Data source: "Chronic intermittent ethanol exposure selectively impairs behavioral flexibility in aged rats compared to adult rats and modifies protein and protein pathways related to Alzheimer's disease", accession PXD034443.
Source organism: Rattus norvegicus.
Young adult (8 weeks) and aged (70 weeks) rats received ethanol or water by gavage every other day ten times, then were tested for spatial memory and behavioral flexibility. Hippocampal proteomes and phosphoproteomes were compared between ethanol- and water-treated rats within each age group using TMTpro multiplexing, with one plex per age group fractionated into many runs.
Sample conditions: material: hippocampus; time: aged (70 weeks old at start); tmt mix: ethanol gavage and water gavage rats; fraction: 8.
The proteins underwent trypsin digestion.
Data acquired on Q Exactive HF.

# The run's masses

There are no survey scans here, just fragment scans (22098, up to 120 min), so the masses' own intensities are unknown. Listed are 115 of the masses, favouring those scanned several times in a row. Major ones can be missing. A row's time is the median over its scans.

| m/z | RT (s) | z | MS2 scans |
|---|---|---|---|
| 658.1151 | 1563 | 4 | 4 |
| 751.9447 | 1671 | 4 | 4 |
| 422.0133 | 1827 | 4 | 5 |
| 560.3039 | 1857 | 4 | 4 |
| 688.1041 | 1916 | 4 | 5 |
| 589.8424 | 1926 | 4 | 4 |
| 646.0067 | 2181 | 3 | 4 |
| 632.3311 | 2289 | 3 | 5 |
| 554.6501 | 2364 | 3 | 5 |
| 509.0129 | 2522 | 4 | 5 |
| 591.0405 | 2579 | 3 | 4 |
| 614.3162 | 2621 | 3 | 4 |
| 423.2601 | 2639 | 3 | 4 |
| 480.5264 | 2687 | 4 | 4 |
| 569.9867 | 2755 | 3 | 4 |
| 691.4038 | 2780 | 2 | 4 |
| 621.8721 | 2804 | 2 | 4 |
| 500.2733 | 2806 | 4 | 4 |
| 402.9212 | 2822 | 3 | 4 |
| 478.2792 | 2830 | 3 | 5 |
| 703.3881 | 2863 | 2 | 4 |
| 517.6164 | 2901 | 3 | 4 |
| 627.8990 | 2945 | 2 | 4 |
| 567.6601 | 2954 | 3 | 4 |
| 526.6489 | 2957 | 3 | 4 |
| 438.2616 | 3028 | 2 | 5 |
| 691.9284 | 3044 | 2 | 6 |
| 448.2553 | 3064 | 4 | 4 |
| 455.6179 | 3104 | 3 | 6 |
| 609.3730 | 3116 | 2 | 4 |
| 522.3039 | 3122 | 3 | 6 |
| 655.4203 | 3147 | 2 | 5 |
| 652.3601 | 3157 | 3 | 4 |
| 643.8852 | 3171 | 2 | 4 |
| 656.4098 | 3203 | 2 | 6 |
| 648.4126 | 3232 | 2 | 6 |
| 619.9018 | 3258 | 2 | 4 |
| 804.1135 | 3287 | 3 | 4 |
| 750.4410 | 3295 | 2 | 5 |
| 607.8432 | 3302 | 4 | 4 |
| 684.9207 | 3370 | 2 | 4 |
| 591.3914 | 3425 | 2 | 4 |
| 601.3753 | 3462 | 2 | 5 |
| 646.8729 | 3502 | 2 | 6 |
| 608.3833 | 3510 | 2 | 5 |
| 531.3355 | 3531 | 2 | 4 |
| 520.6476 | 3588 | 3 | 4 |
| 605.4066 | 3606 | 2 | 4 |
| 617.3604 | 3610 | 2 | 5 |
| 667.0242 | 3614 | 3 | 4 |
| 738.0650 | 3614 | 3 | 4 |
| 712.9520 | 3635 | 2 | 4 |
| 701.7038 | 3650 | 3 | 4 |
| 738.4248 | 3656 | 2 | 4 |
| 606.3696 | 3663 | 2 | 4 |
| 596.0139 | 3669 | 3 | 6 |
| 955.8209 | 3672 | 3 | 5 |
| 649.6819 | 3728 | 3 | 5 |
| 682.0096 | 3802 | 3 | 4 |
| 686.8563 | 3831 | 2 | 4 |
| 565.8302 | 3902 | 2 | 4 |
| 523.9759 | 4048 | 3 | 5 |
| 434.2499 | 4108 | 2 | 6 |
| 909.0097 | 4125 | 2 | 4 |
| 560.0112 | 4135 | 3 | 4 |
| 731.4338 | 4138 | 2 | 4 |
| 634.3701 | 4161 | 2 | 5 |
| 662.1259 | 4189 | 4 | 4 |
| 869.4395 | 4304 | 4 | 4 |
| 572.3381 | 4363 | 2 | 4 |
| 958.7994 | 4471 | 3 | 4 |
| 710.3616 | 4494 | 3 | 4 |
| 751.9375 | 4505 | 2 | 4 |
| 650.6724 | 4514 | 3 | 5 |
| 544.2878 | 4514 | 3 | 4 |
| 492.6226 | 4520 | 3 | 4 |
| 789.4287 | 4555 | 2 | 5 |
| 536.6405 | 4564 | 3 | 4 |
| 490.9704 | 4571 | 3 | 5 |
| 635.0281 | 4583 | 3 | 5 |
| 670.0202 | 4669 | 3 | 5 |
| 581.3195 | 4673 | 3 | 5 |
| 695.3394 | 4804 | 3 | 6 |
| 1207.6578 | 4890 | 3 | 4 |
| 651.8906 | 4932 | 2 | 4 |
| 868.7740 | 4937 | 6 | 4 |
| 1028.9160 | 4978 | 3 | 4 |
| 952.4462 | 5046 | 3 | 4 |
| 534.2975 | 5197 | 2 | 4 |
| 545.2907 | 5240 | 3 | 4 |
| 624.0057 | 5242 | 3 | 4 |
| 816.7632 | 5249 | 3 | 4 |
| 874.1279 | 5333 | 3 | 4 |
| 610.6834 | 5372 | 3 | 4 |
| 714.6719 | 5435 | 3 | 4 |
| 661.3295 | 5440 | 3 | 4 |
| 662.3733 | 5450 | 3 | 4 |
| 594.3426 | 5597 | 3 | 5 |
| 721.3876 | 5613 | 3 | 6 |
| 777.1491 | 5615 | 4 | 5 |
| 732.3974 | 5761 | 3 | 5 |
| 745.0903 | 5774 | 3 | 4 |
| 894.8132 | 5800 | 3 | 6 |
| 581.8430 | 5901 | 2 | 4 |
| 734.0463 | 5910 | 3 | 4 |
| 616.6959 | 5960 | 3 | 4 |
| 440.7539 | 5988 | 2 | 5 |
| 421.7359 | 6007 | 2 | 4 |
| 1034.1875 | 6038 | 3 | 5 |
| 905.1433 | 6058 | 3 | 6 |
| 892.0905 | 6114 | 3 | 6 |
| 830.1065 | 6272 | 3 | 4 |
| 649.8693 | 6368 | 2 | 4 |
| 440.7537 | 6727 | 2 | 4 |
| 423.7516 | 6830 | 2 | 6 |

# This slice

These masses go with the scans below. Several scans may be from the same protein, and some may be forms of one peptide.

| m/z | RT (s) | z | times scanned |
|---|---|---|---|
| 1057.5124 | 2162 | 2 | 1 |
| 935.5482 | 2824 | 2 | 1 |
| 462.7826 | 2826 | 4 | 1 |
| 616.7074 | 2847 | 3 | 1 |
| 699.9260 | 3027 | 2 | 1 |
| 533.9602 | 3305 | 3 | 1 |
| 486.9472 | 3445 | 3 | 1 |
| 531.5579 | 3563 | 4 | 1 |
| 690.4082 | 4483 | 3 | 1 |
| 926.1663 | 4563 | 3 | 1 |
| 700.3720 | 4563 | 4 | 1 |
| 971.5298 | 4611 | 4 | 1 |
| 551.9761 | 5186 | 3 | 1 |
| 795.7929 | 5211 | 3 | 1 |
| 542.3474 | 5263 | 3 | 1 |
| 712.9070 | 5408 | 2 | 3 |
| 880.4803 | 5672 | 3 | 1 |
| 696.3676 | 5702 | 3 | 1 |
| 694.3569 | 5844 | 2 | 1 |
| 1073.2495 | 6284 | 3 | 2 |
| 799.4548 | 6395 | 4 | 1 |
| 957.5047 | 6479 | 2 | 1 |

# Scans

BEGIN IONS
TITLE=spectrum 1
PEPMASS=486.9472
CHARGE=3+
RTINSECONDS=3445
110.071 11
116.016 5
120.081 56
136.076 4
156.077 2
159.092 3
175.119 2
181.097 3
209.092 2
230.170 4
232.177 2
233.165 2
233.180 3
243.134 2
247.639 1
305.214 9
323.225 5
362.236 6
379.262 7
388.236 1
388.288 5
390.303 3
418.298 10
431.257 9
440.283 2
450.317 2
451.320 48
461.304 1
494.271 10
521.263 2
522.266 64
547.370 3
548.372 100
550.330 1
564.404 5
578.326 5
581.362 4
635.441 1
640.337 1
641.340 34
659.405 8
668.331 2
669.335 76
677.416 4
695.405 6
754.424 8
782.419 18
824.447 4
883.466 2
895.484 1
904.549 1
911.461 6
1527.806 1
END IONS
Matched peaks: 548.372 [y2] | 669.335 [b3] | 522.266 [b2] | 120.081 [Imm-F] | 451.320 [y1] | 641.340 [a3] | 782.419 [b4] | 494.271 [a2] | 305.214 [whole tag] | 659.405 [y3-H2O] | 754.424 [a4] | 362.236 [b1] | 911.461 [b5] | 677.416 [y3] | 243.134 [int LE] | 883.466 [a5]
Best hit: [TMTpro]-GC[Carbamidomethyl]FLEPK[TMTpro] - 0.99
Source protein: Glycerophosphocholine phosphodiesterase GPCPD1 (Gpcpd1, Q80VJ4)

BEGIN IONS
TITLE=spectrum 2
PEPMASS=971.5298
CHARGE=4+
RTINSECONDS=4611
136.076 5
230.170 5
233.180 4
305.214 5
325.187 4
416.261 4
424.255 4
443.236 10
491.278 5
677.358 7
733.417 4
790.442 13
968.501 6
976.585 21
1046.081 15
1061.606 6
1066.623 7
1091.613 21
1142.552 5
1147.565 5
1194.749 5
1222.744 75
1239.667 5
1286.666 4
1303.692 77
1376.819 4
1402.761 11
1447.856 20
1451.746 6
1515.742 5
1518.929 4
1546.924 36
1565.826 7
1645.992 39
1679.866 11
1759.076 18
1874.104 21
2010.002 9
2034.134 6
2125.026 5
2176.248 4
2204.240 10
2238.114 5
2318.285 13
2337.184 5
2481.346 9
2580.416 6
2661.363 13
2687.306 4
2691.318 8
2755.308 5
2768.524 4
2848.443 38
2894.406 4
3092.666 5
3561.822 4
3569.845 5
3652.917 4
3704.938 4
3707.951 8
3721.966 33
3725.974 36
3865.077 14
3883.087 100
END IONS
Matched peaks: 3883.087 [precursor] | 1303.692 [y9] | 1222.744 [b5] | 1645.992 [b10] | 1546.924 [b9] | 976.585 [y6] | 1874.104 [b12] | 1091.613 [y7] | 1447.856 [b8] | 1759.076 [b11] | 1046.081 [b14²⁺] | 2661.363 [y22] | 2318.285 [b16] | 790.442 [b4] | 1402.761 [y10] | 1679.866 [y12] | 443.236 [y4] | 2204.240 [b15] | 2010.002 [y15] | 2481.346 [b17] | 677.358 [b3] | 1565.826 [y11] | 2034.134 [b13] | 2580.416 [b18] | 136.076 [Imm-Y] | 2238.114 [y17] | 305.214 [whole tag] | 2125.026 [y16] | 491.278 [b2] | 1194.749 [a5] | 2337.184 [y18] | 1286.666 [y9-NH3] | 1518.929 [a9] | 424.255 [int PGAVV] | 1376.819 [b7] | 325.187 [int PGAV] | 2176.248 [a15]
Best hit: [TMTpro]-GEWIK[TMTpro]PGAVVIDC[Carbamidomethyl]GINYVPDDTK[TMTpro]PNGR - 0.99
Source protein: C-1-tetrahydrofolate synthase, cytoplasmic (Mthfd1, P27653)

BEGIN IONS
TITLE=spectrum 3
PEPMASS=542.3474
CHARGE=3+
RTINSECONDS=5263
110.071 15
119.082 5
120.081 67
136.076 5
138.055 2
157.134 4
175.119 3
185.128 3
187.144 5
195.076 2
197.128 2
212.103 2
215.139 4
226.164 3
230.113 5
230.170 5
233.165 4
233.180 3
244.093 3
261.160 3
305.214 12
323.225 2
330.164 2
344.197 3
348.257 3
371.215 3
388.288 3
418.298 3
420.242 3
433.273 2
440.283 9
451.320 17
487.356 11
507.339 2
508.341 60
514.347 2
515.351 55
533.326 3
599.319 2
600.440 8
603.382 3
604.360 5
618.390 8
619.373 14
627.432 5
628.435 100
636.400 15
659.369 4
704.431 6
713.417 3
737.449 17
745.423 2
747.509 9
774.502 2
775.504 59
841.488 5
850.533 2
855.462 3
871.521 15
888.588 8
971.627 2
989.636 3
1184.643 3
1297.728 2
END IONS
Matched peaks: 628.435 [b3] | 120.081 [Imm-F] | 508.341 [y2] | 775.504 [b4] | 515.351 [b2] | 737.449 [y4] | 451.320 [y1] | 636.400 [y3] | 619.373 [y3-NH3] | 305.214 [whole tag] | 487.356 [a2] | 747.509 [a4] | 618.390 [y3-H2O] | 888.588 [b5] | 600.440 [a3] | 187.144 [int LT-CO] | 230.113 [int TQ] | 215.139 [int LT] | 233.165 [int LF-CO] | 603.382 [y8-H2O²⁺] | 226.164 [y1²⁺] | 261.160 [int LF] | 989.636 [b6] | 212.103 [int TQ-H2O] | 197.128 [int LT-H2O] | 971.627 [b6-H2O] | 850.533 [y5]
Best hit: [TMTpro]-PILFLTQGK[TMTpro] - 0.99
Source protein: Glycerophosphocholine phosphodiesterase GPCPD1 (Gpcpd1, Q80VJ4)

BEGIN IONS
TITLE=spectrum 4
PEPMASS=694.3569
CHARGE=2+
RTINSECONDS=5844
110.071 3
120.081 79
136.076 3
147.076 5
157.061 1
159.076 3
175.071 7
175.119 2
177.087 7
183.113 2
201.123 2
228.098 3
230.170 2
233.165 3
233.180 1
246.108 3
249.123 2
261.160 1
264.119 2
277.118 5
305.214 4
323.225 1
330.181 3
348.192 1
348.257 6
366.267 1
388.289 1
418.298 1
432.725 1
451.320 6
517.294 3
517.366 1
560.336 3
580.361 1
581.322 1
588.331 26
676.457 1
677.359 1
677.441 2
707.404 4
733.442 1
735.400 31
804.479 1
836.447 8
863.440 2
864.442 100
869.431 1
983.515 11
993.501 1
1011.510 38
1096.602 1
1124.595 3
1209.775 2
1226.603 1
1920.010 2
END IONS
Matched peaks: 864.442 [b5] | 120.081 [Imm-F] | 1011.510 [b6] | 735.400 [b4] | 588.331 [b3] | 983.515 [a6] | 836.447 [a5] | 177.087 [y2] | 175.071 [int SS] | 277.118 [int FE] | 147.076 [int SS-CO] | 707.404 [a4] | 305.214 [whole tag] | 233.165 [int FL-CO] | 330.181 [int FLS-H2O] | 1124.595 [b7] | 246.108 [y3-H2O] | 517.294 [b2] | 159.076 [y2-H2O] | 560.336 [a3] | 201.123 [int LS] | 264.119 [y3] | 183.113 [int LS-H2O] | 249.123 [int FE-CO] | 261.160 [int FL] | 157.061 [int SS-H2O] | 993.501 [b6-H2O] | 1096.602 [a7] | 348.192 [int FLS]
Best hit: [TMTpro]-ET[Dehydrated]AFEFLSSA - 0.60; [TMTpro]-E[Dehydrated]TAFEFLSSA - 0.30
The doubt is over which residue is modified.
Source protein: Malate dehydrogenase, cytoplasmic (Mdh1, O88989)

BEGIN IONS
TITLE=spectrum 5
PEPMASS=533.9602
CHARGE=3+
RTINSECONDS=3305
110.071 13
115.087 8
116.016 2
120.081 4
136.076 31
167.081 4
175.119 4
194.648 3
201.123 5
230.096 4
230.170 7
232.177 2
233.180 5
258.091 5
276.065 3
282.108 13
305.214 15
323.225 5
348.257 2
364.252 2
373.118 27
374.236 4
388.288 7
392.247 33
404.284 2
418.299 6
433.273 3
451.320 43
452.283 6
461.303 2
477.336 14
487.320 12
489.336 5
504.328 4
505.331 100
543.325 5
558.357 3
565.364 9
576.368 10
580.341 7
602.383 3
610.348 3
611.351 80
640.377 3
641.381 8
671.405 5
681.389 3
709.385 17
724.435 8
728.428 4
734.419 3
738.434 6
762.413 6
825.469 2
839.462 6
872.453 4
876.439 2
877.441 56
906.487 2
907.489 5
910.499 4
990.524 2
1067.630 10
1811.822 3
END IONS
Matched peaks: 451.320 [y1] | 136.076 [Imm-Y] | 709.385 [b3] | 305.214 [whole tag] | 565.364 [y2] | 580.341 [b2] | 452.283 [b1] | 120.081 [Imm-F] | 728.428 [y3] | 872.453 [b4] | 681.389 [a3]
Best hit: [TMTpro]-FQEYYNK[TMTpro] - 0.99
Source protein: FYVE and coiled-coil domain-containing protein 1 (Fyco1, D3Z9D2)

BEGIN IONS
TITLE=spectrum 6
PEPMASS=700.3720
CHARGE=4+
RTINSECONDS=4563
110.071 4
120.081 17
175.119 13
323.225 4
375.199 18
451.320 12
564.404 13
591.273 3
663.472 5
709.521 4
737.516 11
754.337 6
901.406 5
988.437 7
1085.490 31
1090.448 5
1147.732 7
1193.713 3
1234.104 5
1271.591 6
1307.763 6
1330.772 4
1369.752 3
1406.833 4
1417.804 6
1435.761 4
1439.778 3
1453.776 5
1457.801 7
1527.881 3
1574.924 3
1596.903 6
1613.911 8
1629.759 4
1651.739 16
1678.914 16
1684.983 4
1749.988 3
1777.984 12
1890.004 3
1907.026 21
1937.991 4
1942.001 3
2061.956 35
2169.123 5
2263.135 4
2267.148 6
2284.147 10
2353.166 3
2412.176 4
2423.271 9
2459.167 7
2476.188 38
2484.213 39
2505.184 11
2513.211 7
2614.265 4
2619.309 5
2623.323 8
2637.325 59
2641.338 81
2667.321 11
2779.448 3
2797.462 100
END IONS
Matched peaks: none made
Best hit: unidentified

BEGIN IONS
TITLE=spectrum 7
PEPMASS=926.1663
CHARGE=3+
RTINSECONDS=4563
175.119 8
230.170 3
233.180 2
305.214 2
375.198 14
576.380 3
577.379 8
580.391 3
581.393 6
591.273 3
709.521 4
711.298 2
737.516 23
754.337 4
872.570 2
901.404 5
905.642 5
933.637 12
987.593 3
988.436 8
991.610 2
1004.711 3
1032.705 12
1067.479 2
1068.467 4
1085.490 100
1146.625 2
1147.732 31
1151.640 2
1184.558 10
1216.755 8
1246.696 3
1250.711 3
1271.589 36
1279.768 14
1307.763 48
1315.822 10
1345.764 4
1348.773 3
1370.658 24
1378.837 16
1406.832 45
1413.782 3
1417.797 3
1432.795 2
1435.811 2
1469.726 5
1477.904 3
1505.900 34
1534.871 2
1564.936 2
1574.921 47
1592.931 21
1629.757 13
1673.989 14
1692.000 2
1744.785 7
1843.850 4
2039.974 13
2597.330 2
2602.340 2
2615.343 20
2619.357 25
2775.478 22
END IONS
Matched peaks: 1085.490 [y9] | 1307.763 [b6] | 1574.921 [b9-H2O] | 1406.832 [b7] | 1271.589 [y11] | 1505.900 [b8] | 1147.732 [b5] | 1370.658 [y12] | 737.516 [b1] | 1592.931 [b9] | 1378.837 [a7] | 375.198 [y3] | 1673.989 [b10-H2O] | 1279.768 [a6] | 2039.974 [y18] | 1629.757 [y14] | 933.637 [b3] | 1032.705 [b4] | 1184.558 [y10] | 988.436 [y8] | 175.119 [y1] | 1744.785 [y15] | 1469.726 [y13] | 901.404 [y7] | 905.642 [a3] | 754.337 [y6] | 1068.467 [y9-NH3] | 709.521 [a1] | 1843.850 [y16] | 1004.711 [a4] | 591.273 [y5] | 1477.904 [a8] | 1067.479 [y9-H2O] | 1564.936 [a9] | 1692.000 [b10] | 305.214 [whole tag] | 711.298 [int PSFYTD]
Best hit: [TMTpro]-K[TMTpro]PVVDC[Carbamidomethyl]VVSVPSFYTDAER - 0.99
Source protein: Heat shock 70 kDa protein 4 (Hspa4, O88600)

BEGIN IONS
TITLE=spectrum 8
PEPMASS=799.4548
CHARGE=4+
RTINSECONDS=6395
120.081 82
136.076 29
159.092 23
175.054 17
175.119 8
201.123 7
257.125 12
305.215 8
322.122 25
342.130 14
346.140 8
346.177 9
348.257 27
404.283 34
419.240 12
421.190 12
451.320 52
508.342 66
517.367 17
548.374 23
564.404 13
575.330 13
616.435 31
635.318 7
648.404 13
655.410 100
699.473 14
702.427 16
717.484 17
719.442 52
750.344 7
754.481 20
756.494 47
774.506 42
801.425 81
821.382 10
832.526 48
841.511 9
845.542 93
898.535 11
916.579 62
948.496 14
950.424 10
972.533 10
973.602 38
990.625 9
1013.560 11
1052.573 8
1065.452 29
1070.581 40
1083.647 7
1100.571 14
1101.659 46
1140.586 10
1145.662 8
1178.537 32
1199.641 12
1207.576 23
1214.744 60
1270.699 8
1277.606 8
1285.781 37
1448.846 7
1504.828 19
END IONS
Matched peaks: 655.410 [y3] | 845.542 [b6] | 120.081 [Imm-F] | 508.342 [y2] | 916.579 [b7] | 1214.744 [b10] | 451.320 [y1] | 756.494 [b5-H2O] | 1101.659 [b9] | 774.506 [b5] | 1070.581 [y8] | 973.602 [b8] | 1285.781 [b11] | 404.283 [b1] | 616.435 [b3] | 136.076 [Imm-Y] | 754.481 [y4] | 517.367 [b2] | 717.484 [b4] | 699.473 [b4-H2O] | 257.125 [int AGQ] | 898.535 [y6] | 1013.560 [y7] | 841.511 [y5] | 1052.573 [y8-H2O] | 305.215 [whole tag] | 1270.699 [y10] | 201.123 [int VT] | 1448.846 [b12] | 1083.647 [b9-H2O]
Best hit: [TMTpro]-VLVTGAAGQIAYSLLYSIGN[Deamidated]GSVFGK[TMTpro] - 0.98
Source protein: Malate dehydrogenase, cytoplasmic (Mdh1, O88989)

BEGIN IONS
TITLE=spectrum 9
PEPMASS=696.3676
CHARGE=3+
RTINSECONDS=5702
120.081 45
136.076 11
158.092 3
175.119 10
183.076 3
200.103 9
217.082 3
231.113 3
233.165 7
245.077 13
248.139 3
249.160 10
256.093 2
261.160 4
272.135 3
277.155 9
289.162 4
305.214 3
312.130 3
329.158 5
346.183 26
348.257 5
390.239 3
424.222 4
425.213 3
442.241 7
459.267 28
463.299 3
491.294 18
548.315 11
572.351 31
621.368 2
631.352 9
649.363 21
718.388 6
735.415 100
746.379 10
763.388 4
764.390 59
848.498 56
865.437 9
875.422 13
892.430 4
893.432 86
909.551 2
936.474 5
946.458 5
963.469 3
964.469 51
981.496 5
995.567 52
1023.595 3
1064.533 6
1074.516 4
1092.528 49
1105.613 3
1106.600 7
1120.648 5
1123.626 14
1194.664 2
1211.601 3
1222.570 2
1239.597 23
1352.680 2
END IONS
Matched peaks: 735.415 [y6] | 893.432 [b5] | 764.390 [b4] | 848.498 [y7] | 995.567 [y8] | 964.469 [b6] | 1092.528 [b7] | 120.081 [Imm-F] | 572.351 [y5] | 459.267 [y4] | 346.183 [y3] | 1239.597 [b8] | 649.363 [b3] | 491.294 [b1] | 1123.626 [y9] | 875.422 [b5-H2O] | 245.077 [int DE] | 548.315 [b2] | 136.076 [Imm-Y] | 175.119 [y1] | 746.379 [b4-H2O] | 249.160 [int IY-CO] | 200.103 [int AQ] | 631.352 [b3-H2O] | 865.437 [a5] | 277.155 [int IY] | 442.241 [y4-NH3] | 233.165 [int FI-CO] | 1106.600 [y9-NH3] | 1064.533 [a7] | 718.388 [y6-NH3] | 946.458 [b6-H2O] | 329.158 [y3-NH3] | 936.474 [a6] | 424.222 [int FIY] | 261.160 [int FI] | 1074.516 [b7-H2O] | 289.162 [y2] | 272.135 [y2-NH3] | 158.092 [y1-NH3] | 1211.601 [a8] | 217.082 [int TD] | 305.214 [whole tag] | 463.299 [a1] | 390.239 [int IYI] | 621.368 [a3] | 1352.680 [b9] | 1194.664 [y10] | 1222.570 [b8-NH3]
Best hit: [TMTpro]-WGTDEAQFIYILGNR - 0.99
Source protein: Annexin A6 (Anxa6, P48037)

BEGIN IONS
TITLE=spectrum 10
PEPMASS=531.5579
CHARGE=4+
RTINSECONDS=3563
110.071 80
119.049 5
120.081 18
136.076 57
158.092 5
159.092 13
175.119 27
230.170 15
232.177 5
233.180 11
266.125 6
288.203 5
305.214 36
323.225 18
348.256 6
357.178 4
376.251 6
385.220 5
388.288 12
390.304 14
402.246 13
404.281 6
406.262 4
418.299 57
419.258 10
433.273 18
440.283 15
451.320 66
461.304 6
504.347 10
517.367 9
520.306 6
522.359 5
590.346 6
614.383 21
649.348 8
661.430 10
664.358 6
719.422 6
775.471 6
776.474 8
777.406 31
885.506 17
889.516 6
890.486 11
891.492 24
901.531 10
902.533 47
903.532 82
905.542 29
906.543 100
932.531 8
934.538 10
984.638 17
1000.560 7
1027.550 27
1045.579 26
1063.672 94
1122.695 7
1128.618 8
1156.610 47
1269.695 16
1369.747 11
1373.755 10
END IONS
Matched peaks: 110.071 [Imm-H] | 451.320 [y1] | 136.076 [Imm-Y] | 305.214 [whole tag] | 777.406 [b4] | 1027.550 [b6] | 614.383 [y2] | 890.486 [b5] | 649.348 [b3] | 520.306 [b2] | 406.262 [b1]
Best hit: [TMTpro]-TNEQIHQLVAAYK[TMTpro] - 0.99
Source protein: Annexin A6 (Anxa6, P48037)

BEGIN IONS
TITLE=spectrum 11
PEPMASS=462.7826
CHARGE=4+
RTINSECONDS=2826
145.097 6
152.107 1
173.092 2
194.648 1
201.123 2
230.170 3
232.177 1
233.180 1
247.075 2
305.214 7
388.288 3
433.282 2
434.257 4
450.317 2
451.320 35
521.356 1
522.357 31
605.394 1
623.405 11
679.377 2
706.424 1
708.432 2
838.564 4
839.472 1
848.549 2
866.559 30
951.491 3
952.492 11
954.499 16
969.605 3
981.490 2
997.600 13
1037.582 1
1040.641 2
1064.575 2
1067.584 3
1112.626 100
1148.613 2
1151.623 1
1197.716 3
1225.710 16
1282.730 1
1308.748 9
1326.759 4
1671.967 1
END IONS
Matched peaks: 1112.626 [b4] | 451.320 [y1] | 522.357 [y2] | 866.559 [b2] | 1225.710 [b5] | 997.600 [b3] | 623.405 [y3] | 1308.748 [b6-H2O] | 305.214 [whole tag] | 145.097 [int TA-CO] | 838.564 [a2] | 434.257 [b1] | 1326.759 [b6] | 969.605 [a3] | 1197.716 [a5] | 679.377 [int K[TMTpro]MD] | 247.075 [int MD] | 173.092 [int TA] | 848.549 [b2-H2O] | 605.394 [y3-H2O]
Best hit: [TMTpro]-EK[TMTpro]MDLTAK[TMTpro] - 0.99
Source protein: Malate dehydrogenase, cytoplasmic (Mdh1, O88989)

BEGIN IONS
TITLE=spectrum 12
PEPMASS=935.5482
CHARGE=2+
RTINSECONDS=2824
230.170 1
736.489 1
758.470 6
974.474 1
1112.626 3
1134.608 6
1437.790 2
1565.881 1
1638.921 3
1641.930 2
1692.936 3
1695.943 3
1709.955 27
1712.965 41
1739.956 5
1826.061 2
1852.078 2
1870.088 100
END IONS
Matched peaks: 1870.088 [precursor] | 1134.608 [b4] | 736.489 [y4]
Best hit: [TMTpro]-EK[TMTpro]MDLTAK[TMTpro] + a sodium ion in place of a proton (+21.982 Da) (site open) - 0.40
Source protein: Malate dehydrogenase, cytoplasmic (Mdh1, O88989), if the peptide is right

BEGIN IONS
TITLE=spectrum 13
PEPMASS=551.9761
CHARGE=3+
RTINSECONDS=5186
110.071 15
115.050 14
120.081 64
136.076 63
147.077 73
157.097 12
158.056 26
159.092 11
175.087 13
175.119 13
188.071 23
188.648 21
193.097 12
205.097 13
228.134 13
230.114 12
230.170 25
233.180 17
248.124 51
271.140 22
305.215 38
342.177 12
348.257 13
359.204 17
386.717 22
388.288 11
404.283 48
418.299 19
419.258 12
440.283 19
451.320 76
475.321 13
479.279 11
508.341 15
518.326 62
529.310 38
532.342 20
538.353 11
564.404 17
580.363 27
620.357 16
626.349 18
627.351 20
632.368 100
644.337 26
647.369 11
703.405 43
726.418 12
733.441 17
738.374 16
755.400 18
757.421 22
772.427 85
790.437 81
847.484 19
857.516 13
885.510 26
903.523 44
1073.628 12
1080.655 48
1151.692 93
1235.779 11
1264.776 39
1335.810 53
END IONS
Matched peaks: 632.368 [b3] | 772.427 [b5-H2O] | 790.437 [b5] | 147.077 [y1] | 136.076 [Imm-Y] | 518.326 [b2] | 248.124 [y2] | 404.283 [b1] | 903.523 [b6] | 703.405 [b4] | 305.215 [whole tag] | 885.510 [b6-H2O] | 228.134 [int GLG] | 1073.628 [b8] | 230.114 [y2-H2O]
Best hit: [TMTpro]-VNNASLIGLGYTQ - 0.99
Source protein: Non-selective voltage-gated ion channel VDAC3 (Vdac3, Q9R1Z0)

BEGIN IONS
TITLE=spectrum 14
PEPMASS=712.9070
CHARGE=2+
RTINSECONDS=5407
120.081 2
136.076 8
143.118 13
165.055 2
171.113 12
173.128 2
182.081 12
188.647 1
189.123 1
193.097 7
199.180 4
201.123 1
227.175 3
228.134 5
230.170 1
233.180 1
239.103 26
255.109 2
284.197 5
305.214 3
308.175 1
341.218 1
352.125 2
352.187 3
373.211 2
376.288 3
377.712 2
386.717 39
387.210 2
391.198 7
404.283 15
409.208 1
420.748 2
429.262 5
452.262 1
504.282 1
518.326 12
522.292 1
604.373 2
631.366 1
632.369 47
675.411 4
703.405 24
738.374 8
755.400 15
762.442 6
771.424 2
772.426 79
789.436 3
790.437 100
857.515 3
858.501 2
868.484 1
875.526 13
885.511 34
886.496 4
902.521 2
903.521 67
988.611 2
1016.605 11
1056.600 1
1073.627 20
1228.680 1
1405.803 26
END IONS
Against scan 13, the neutral mass is about 229.11 Da lighter. Recurring here: scan 13's b1, b2, b3, b4, b5, b6 and b8.
Matched peaks: 790.437 [b5] | 772.426 [b5-H2O] | 903.521 [b6] | 632.369 [b3] | 885.511 [b6-H2O] | 239.103 [y2] | 703.405 [b4] | 1073.627 [b8] | 404.283 [b1] | 143.118 [int IG-CO] | 875.526 [a6] | 182.081 [y1] | 518.326 [b2] | 171.113 [int IG] | 1016.605 [b7] | 136.076 [Imm-Y] | 391.198 [y4-H2O] | 762.442 [a5] | 228.134 [int GLG] | 284.197 [int LIG] | 675.411 [a4] | 886.496 [b6-NH3] | 199.180 [int LI-CO] | 305.214 [whole tag] | 376.288 [a1] | 352.187 [y3] | 227.175 [int LI] | 173.128 [int SL-CO] | 988.611 [a7] | 604.373 [a3] | 409.208 [y4] | 522.292 [y5] | 1056.600 [b8-NH3] | 201.123 [int SL] | 341.218 [int IGLG]
Best hit: [TMTpro]-VNNASLIGLGY - 0.99
Source protein: Non-selective voltage-gated ion channel VDAC3 (Vdac3, Q9R1Z0)

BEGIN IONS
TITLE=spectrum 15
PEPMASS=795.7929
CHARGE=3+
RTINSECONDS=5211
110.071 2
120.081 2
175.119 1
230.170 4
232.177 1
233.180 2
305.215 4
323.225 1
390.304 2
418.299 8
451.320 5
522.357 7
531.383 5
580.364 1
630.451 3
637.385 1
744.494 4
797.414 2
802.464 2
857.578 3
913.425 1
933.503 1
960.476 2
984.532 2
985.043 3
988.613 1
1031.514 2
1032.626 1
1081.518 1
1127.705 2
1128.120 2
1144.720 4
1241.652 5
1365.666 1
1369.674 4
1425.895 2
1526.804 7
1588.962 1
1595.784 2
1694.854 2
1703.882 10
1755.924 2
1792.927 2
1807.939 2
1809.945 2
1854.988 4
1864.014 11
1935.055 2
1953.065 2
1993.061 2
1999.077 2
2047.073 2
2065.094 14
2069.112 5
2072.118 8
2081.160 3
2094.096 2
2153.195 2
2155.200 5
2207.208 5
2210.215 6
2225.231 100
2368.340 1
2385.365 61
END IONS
Matched peaks: 2385.365 [precursor] | 1864.014 [b13] | 418.299 [b1] | 522.357 [y2] | 1241.652 [y8] | 451.320 [y1] | 531.383 [b2] | 1144.720 [b7] | 305.215 [whole tag] | 744.494 [b4] | 1854.988 [y13] | 630.451 [b3] | 857.578 [b5] | 985.043 [y14²⁺+i] | 1755.924 [y12] | 390.304 [a1] | 797.414 [y4] | 960.476 [y5] | 984.532 [y14²⁺] | 1935.055 [b14] | 1031.514 [y6] | 1425.895 [b10] | 988.613 [b6] | 637.385 [y3] | 1588.962 [b11]
Best hit: [TMTpro]-LIVNLMRPLAYC[Carbamidomethyl]DAK[TMTpro] - 0.99
Source protein: Annexin A6 (Anxa6, P48037)

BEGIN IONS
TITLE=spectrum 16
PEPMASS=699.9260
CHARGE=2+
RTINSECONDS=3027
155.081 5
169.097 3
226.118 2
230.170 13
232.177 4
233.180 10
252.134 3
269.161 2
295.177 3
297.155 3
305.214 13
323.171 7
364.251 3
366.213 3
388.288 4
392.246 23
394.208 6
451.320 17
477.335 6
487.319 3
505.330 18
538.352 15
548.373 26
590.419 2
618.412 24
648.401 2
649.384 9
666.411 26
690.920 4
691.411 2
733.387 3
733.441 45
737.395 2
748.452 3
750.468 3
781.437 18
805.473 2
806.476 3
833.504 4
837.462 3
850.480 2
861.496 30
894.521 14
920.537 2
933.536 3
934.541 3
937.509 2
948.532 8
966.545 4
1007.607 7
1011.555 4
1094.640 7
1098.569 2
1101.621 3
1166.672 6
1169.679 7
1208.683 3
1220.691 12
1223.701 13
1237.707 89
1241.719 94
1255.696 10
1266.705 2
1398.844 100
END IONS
Matched peaks: 1398.844 [precursor] | 733.441 [b4] | 861.496 [b5] | 666.411 [y3] | 618.412 [b3] | 392.246 [b1] | 781.437 [y4] | 505.330 [b2] | 451.320 [y1] | 538.352 [y2] | 894.521 [y5] | 305.214 [whole tag] | 649.384 [y3-NH3] | 948.532 [b6] | 1007.607 [y6] | 477.335 [a2] | 690.920 [precursor-H2O²⁺] | 833.504 [a5] | 364.251 [a1] | 487.319 [b2-H2O] | 648.401 [y3-H2O] | 920.537 [a6] | 590.419 [a3] | 691.411 [precursor-NH3²⁺]
Best hit: [TMTpro]-SILDQSK[TMTpro] - 0.99
Source protein: Heat shock 70 kDa protein 4 (Hspa4, O88600)

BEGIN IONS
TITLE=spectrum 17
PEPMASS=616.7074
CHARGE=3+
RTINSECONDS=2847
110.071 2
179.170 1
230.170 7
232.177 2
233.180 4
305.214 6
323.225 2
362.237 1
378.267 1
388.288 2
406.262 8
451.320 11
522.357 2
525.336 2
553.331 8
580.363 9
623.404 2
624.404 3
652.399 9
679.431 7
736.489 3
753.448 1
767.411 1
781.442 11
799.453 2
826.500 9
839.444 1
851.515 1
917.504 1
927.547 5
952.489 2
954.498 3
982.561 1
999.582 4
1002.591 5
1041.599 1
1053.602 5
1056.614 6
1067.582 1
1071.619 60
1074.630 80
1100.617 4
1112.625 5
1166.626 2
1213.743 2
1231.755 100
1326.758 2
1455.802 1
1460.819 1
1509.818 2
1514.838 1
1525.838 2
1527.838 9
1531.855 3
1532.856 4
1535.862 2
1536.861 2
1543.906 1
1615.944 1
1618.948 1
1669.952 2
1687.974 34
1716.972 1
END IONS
Same neutral mass as scan 11, at another charge and at about the same time. Shared peaks include that scan's b4, b6, y1, y2 and y3.
Matched peaks: 451.320 [y1] | 406.262 [a1] | 305.214 [whole tag] | 1112.625 [b4] | 736.489 [y4] | 522.357 [y2] | 623.404 [y3] | 1326.758 [b6] | 982.561 [y6] | 851.515 [y5]
Best hit: [TMTpro]-EK[TMTpro]MDLTAK[TMTpro] - 0.90
Source protein: Malate dehydrogenase, cytoplasmic (Mdh1, O88989)

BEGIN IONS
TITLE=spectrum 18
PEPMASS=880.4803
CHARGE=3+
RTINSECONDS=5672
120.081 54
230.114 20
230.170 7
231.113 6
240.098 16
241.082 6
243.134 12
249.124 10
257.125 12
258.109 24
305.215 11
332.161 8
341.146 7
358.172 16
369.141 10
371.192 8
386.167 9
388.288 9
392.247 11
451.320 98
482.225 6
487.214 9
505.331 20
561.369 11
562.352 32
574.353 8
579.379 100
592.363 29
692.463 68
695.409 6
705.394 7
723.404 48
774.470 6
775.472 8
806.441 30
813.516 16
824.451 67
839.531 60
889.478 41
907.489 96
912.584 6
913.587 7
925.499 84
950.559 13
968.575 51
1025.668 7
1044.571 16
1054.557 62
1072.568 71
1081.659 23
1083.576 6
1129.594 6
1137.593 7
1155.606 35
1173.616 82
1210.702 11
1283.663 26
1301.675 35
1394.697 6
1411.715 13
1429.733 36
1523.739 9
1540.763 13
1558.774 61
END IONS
Matched peaks: 579.379 [y2] | 451.320 [y1] | 907.489 [b6-H2O] | 925.499 [b6] | 1173.616 [b8] | 1072.568 [b7] | 692.463 [y3] | 824.451 [b5] | 1054.557 [b7-H2O] | 1558.774 [b11] | 839.531 [y4] | 120.081 [Imm-F] | 968.575 [y5] | 723.404 [b4] | 1429.733 [b10] | 1301.675 [b9] | 1155.606 [b8-H2O] | 562.352 [y2-NH3] | 806.441 [b5-H2O] | 592.363 [b3] | 1283.663 [b9-H2O] | 258.109 [int QE] | 1081.659 [y6] | 505.331 [b2] | 230.114 [int TQ] | 1044.571 [a7] | 240.098 [int QE-H2O] | 358.172 [int TQQ] | 1411.715 [b10-H2O] | 950.559 [y5-H2O] | 1540.763 [b11-H2O] | 243.134 [int EI] | 257.125 [int QQ] | 305.215 [whole tag] | 1210.702 [y7] | 392.247 [b1] | 561.369 [y2-H2O] | 249.124 [int TF] | 386.167 [int QQE] | 487.214 [int TQQE] | 574.353 [b3-H2O] | 371.192 [int QEI] | 705.394 [b4-H2O] | 695.409 [a4] | 231.113 [int TF-H2O]
Best hit: [TMTpro]-SISMTTFTQQEIEFLQK[TMTpro] - 0.99
Source protein: Arf-GAP domain and FG repeat-containing protein 1 (Agfg1, Q4KLH5)

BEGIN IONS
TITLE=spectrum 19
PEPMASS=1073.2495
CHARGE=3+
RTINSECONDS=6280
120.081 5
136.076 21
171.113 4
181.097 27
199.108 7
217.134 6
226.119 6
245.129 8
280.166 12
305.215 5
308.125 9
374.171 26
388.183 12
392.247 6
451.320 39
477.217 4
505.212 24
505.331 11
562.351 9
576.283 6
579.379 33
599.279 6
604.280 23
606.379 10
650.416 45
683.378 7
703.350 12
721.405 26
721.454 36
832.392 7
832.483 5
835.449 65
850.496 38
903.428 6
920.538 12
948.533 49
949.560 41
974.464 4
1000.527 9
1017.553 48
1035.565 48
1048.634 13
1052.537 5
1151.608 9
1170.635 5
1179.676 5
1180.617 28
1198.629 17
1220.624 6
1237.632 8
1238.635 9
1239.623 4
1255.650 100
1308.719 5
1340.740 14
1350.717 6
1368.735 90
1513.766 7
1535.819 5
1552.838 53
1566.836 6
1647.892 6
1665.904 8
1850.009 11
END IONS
Matched peaks: 1255.650 [b9] | 1368.735 [b10] | 835.449 [b5] | 1552.838 [y11] | 948.533 [b6] | 1017.553 [b7-H2O] | 1035.565 [b7] | 650.416 [y3] | 949.560 [y6] | 451.320 [y1] | 850.496 [y5] | 721.454 [y4] | 579.379 [y2] | 1180.617 [b8-H2O] | 181.097 [int PT-H2O] | 721.405 [b4] | 374.171 [int PFE] | 505.212 [int PFEM] | 604.280 [int PFEMV] | 136.076 [Imm-Y] | 1198.629 [b8] | 1340.740 [a10] | 1048.634 [y7] | 920.538 [a6] | 703.350 [int PFEMVV] | 505.331 [b2] | 1850.009 [y14] | 606.379 [b3] | 308.125 [int SYG] | 1238.635 [b9-H2O+i] | 562.351 [y2-NH3] | 1237.632 [b9-H2O] | 245.129 [int PF] | 1665.904 [b13] | 199.108 [int PT] | 1647.892 [b13-H2O] | 217.134 [int PF-CO] | 1566.836 [b12] | 392.247 [b1] | 1350.717 [b10-H2O] | 1170.635 [a8] | 120.081 [Imm-F] | 1179.676 [y8] | 832.483 [y5-H2O] | 305.215 [whole tag] | 1535.819 [y11-NH3] | 1308.719 [y9] | 171.113 [int GL]
Best hit: [TMTpro]-SITDNISYGLPTVPFEMVVEAAQK[TMTpro] - 0.99
Source protein: ABC-type oligopeptide transporter ABCB9 (Abcb9, Q9QYJ4)

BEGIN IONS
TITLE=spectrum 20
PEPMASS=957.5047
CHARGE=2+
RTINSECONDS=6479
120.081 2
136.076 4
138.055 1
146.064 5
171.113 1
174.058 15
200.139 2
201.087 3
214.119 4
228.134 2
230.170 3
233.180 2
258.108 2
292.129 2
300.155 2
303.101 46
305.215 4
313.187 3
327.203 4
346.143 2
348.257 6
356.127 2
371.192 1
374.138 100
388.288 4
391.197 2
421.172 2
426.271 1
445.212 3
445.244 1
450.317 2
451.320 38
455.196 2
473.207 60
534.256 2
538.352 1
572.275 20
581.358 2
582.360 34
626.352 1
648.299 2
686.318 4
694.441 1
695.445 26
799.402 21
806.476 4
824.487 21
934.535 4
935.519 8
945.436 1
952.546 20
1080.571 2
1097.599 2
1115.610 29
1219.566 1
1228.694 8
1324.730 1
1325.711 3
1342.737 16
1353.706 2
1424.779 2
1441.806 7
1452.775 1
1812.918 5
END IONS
Matched peaks: 374.138 [b3] | 473.207 [b4] | 303.101 [b2] | 451.320 [y1] | 582.360 [y2] | 1115.610 [y6] | 695.445 [y3] | 799.402 [b7] | 824.487 [y4] | 952.546 [y5] | 572.275 [b5] | 1342.737 [y8] | 174.058 [b1] | 1228.694 [y7] | 935.519 [y5-NH3] | 1441.806 [y9] | 146.064 [a1] | 305.215 [whole tag] | 934.535 [y5-H2O] | 806.476 [y4-H2O] | 214.119 [int VN] | 327.203 [int VNL] | 136.076 [Imm-Y] | 686.318 [b6] | 201.087 [int EA] | 445.212 [a4] | 1325.711 [y8-NH3] | 313.187 [int VVN] | 228.134 [int NL] | 346.143 [a3] | 421.172 [int YQE] | 200.139 [int NL-CO] | 1424.779 [y9-NH3] | 356.127 [b3-H2O] | 292.129 [int YQ] | 391.197 [int NLY] | 300.155 [int EAV] | 258.108 [int QE] | 455.196 [b4-H2O] | 534.256 [int LYQE] | 1097.599 [y6-H2O] | 1219.566 [b10] | 371.192 [int QEL] | 426.271 [int VVNL] | 1324.730 [y8-H2O] | 945.436 [b8-NH3] | 171.113 [int AV]
Best hit: [Acetyl]-MEAVVNLYQELMK[TMTpro] - 0.99
Source protein: Elongation of very long chain fatty acids protein 1 (Elovl1, A0A1B0GWP1)

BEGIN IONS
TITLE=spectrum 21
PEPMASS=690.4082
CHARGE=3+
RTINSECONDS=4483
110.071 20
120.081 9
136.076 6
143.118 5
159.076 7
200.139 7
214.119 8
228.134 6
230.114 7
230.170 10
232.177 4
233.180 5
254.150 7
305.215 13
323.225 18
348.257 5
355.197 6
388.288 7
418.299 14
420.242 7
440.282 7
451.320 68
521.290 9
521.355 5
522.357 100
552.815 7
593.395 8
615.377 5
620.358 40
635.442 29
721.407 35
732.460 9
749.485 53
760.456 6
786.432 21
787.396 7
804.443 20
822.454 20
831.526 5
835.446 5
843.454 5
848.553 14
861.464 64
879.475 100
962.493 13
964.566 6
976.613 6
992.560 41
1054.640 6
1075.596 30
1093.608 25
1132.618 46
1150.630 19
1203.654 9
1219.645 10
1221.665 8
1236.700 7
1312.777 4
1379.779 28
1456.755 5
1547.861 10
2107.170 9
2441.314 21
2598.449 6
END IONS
Matched peaks: 879.475 [b6] | 522.357 [y2] | 451.320 [y1] | 861.464 [b6-H2O] | 749.485 [y4] | 1132.618 [b9-H2O] | 992.560 [b7] | 620.358 [b3] | 721.407 [b4] | 1075.596 [b8-H2O] | 635.442 [y3] | 1093.608 [b8] | 822.454 [b5] | 804.443 [b5-H2O] | 1150.630 [b9] | 848.553 [y5] | 305.215 [whole tag] | 1547.861 [b13] | 732.460 [y4-NH3] | 521.290 [b2] | 1203.654 [b10-H2O] | 214.119 [int VN] | 1221.665 [b10] | 159.076 [int TG] | 230.114 [int TGA] | 200.139 [int NL-CO] | 420.242 [b1] | 228.134 [int NL] | 964.566 [a7] | 976.613 [y7] | 615.377 [y10-H2O²⁺] | 831.526 [y5-NH3]
Best hit: [TMTpro]-DTVTTGLTGAVNLAK[TMTpro] - 0.99
Source protein: Perilipin 4 (Plin4, M0R7S5)

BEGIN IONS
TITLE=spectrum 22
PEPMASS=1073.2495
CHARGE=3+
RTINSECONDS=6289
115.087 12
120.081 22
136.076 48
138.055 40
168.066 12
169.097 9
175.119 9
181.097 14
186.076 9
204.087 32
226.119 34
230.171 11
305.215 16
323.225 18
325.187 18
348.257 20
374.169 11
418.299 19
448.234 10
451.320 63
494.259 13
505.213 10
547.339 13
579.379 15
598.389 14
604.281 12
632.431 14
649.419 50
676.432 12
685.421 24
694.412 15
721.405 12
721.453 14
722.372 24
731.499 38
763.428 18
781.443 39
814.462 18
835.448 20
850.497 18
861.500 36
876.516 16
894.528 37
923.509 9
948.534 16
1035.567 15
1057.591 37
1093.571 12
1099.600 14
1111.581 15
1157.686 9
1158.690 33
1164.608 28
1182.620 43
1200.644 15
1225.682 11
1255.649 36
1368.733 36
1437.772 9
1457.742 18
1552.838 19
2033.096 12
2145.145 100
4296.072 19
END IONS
Same precursor as scan 19 and at about the same time. Recurring here: scan 19's b7, b9, b10, y1, y2, y4, y5 and y11.
Matched peaks: 451.320 [y1] | 136.076 [Imm-Y] | 1255.649 [b9] | 1368.733 [b10] | 120.081 [Imm-F] | 835.448 [b5] | 1552.838 [y11] | 850.497 [y5] | 948.534 [b6] | 305.215 [whole tag] | 1035.567 [b7] | 579.379 [y2] | 721.453 [y4] | 721.405 [b4] | 604.281 [int PFEMV] | 374.169 [int PFE] | 505.213 [int PFEM] | 1437.772 [y10-H2O]
Best hit: [TMTpro]-SITDNISYGLPTVPFEMVVEAAQK[TMTpro] - 0.90
Source protein: ABC-type oligopeptide transporter ABCB9 (Abcb9, Q9QYJ4)

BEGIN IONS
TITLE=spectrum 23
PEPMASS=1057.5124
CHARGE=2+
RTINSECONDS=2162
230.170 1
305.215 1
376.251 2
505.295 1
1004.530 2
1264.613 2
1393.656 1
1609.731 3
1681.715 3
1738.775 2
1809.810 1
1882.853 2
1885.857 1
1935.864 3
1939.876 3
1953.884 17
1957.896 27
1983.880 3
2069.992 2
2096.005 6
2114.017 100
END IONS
Matched peaks: 2114.017 [precursor] | 1609.731 [y12] | 1738.775 [y13] | 1264.613 [y9] | 376.251 [b1] | 1393.656 [y10] | 305.215 [whole tag] | 505.295 [b2]
Best hit: [TMTpro]-AESEEMETSQAGSK[TMTpro], carrying a sodium ion in place of a proton (+21.982 Da) at an undetermined site - 0.40
Source protein: Heat shock 70 kDa protein 4 (Hspa4, O88600), if the peptide is right

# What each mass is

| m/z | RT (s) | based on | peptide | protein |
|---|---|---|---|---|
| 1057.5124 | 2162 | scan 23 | [TMTpro]-AESEEMETSQAGSK[TMTpro] plus a sodium ion in place of a proton (+21.982 Da), site not determined (only a guess) | Hspa4, if the peptide is right |
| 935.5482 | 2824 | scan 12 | [TMTpro]-EK[TMTpro]MDLTAK[TMTpro], carrying a sodium ion in place of a proton (+21.982 Da) at an undetermined site (only a guess) | Mdh1, if the peptide is right |
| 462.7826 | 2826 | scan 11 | [TMTpro]-EK[TMTpro]MDLTAK[TMTpro] | Mdh1 |
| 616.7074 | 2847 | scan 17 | [TMTpro]-EK[TMTpro]MDLTAK[TMTpro] | Mdh1 |
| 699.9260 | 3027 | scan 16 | [TMTpro]-SILDQSK[TMTpro] | Hspa4 |
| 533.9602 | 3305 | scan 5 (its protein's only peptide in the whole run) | [TMTpro]-FQEYYNK[TMTpro] | Fyco1 (rests on one peptide) |
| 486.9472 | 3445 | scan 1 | [TMTpro]-GC[Carbamidomethyl]FLEPK[TMTpro] | Gpcpd1 |
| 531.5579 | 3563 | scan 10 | [TMTpro]-TNEQIHQLVAAYK[TMTpro] | Anxa6 |
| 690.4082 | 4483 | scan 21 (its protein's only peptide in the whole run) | [TMTpro]-DTVTTGLTGAVNLAK[TMTpro] | Plin4 (rests on one peptide) |
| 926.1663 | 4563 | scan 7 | [TMTpro]-K[TMTpro]PVVDC[Carbamidomethyl]VVSVPSFYTDAER | Hspa4 |
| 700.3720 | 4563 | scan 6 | unknown | - |
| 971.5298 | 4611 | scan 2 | [TMTpro]-GEWIK[TMTpro]PGAVVIDC[Carbamidomethyl]GINYVPDDTK[TMTpro]PNGR | Mthfd1 |
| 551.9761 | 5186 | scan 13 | [TMTpro]-VNNASLIGLGYTQ | Vdac3 |
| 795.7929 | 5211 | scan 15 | [TMTpro]-LIVNLMRPLAYC[Carbamidomethyl]DAK[TMTpro] | Anxa6 |
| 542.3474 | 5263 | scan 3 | [TMTpro]-PILFLTQGK[TMTpro] | Gpcpd1 |
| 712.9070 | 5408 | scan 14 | [TMTpro]-VNNASLIGLGY | Vdac3 |
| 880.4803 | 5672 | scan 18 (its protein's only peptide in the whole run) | [TMTpro]-SISMTTFTQQEIEFLQK[TMTpro] | Agfg1 (rests on one peptide) |
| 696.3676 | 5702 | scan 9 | [TMTpro]-WGTDEAQFIYILGNR | Anxa6 |
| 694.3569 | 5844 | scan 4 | [TMTpro]-ET[Dehydrated]AFEFLSSA (site uncertain) | Mdh1 |
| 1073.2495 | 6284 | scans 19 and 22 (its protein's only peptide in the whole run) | [TMTpro]-SITDNISYGLPTVPFEMVVEAAQK[TMTpro] | Abcb9 (rests on one peptide) |
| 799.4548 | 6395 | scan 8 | [TMTpro]-VLVTGAAGQIAYSLLYSIGN[Deamidated]GSVFGK[TMTpro] | Mdh1 |
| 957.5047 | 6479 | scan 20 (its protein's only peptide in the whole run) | [Acetyl]-MEAVVNLYQELMK[TMTpro] | Elovl1 (rests on one peptide) |

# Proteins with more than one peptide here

- Scans 1 and 3: 2 peptides of Glycerophosphocholine phosphodiesterase GPCPD1 (Gpcpd1, Q80VJ4). These scans cover residues 69-75 and 520-528 of its 672 residues.
- Scans 4, 8, 11 and 17: 3 peptides of Malate dehydrogenase, cytoplasmic (Mdh1, O88989). These scans cover residues 7-32, 311-318 and 325-334 of its 334 residues. Scan 12 may belong here too.
- Scans 7 and 16: 2 peptides of Heat shock 70 kDa protein 4 (Hspa4, O88600). These scans cover residues 135-153 and 323-329 of its 840 residues. Scan 23 may belong here too.
- Scans 9, 10 and 15: 3 peptides of Annexin A6 (Anxa6, P48037). These scans cover residues 85-99, 123-135 and 192-206 of its 673 residues.
- Scans 13 and 14: 2 peptides of Non-selective voltage-gated ion channel VDAC3 (Vdac3, Q9R1Z0). These scans cover residues 237-249 of its 283 residues.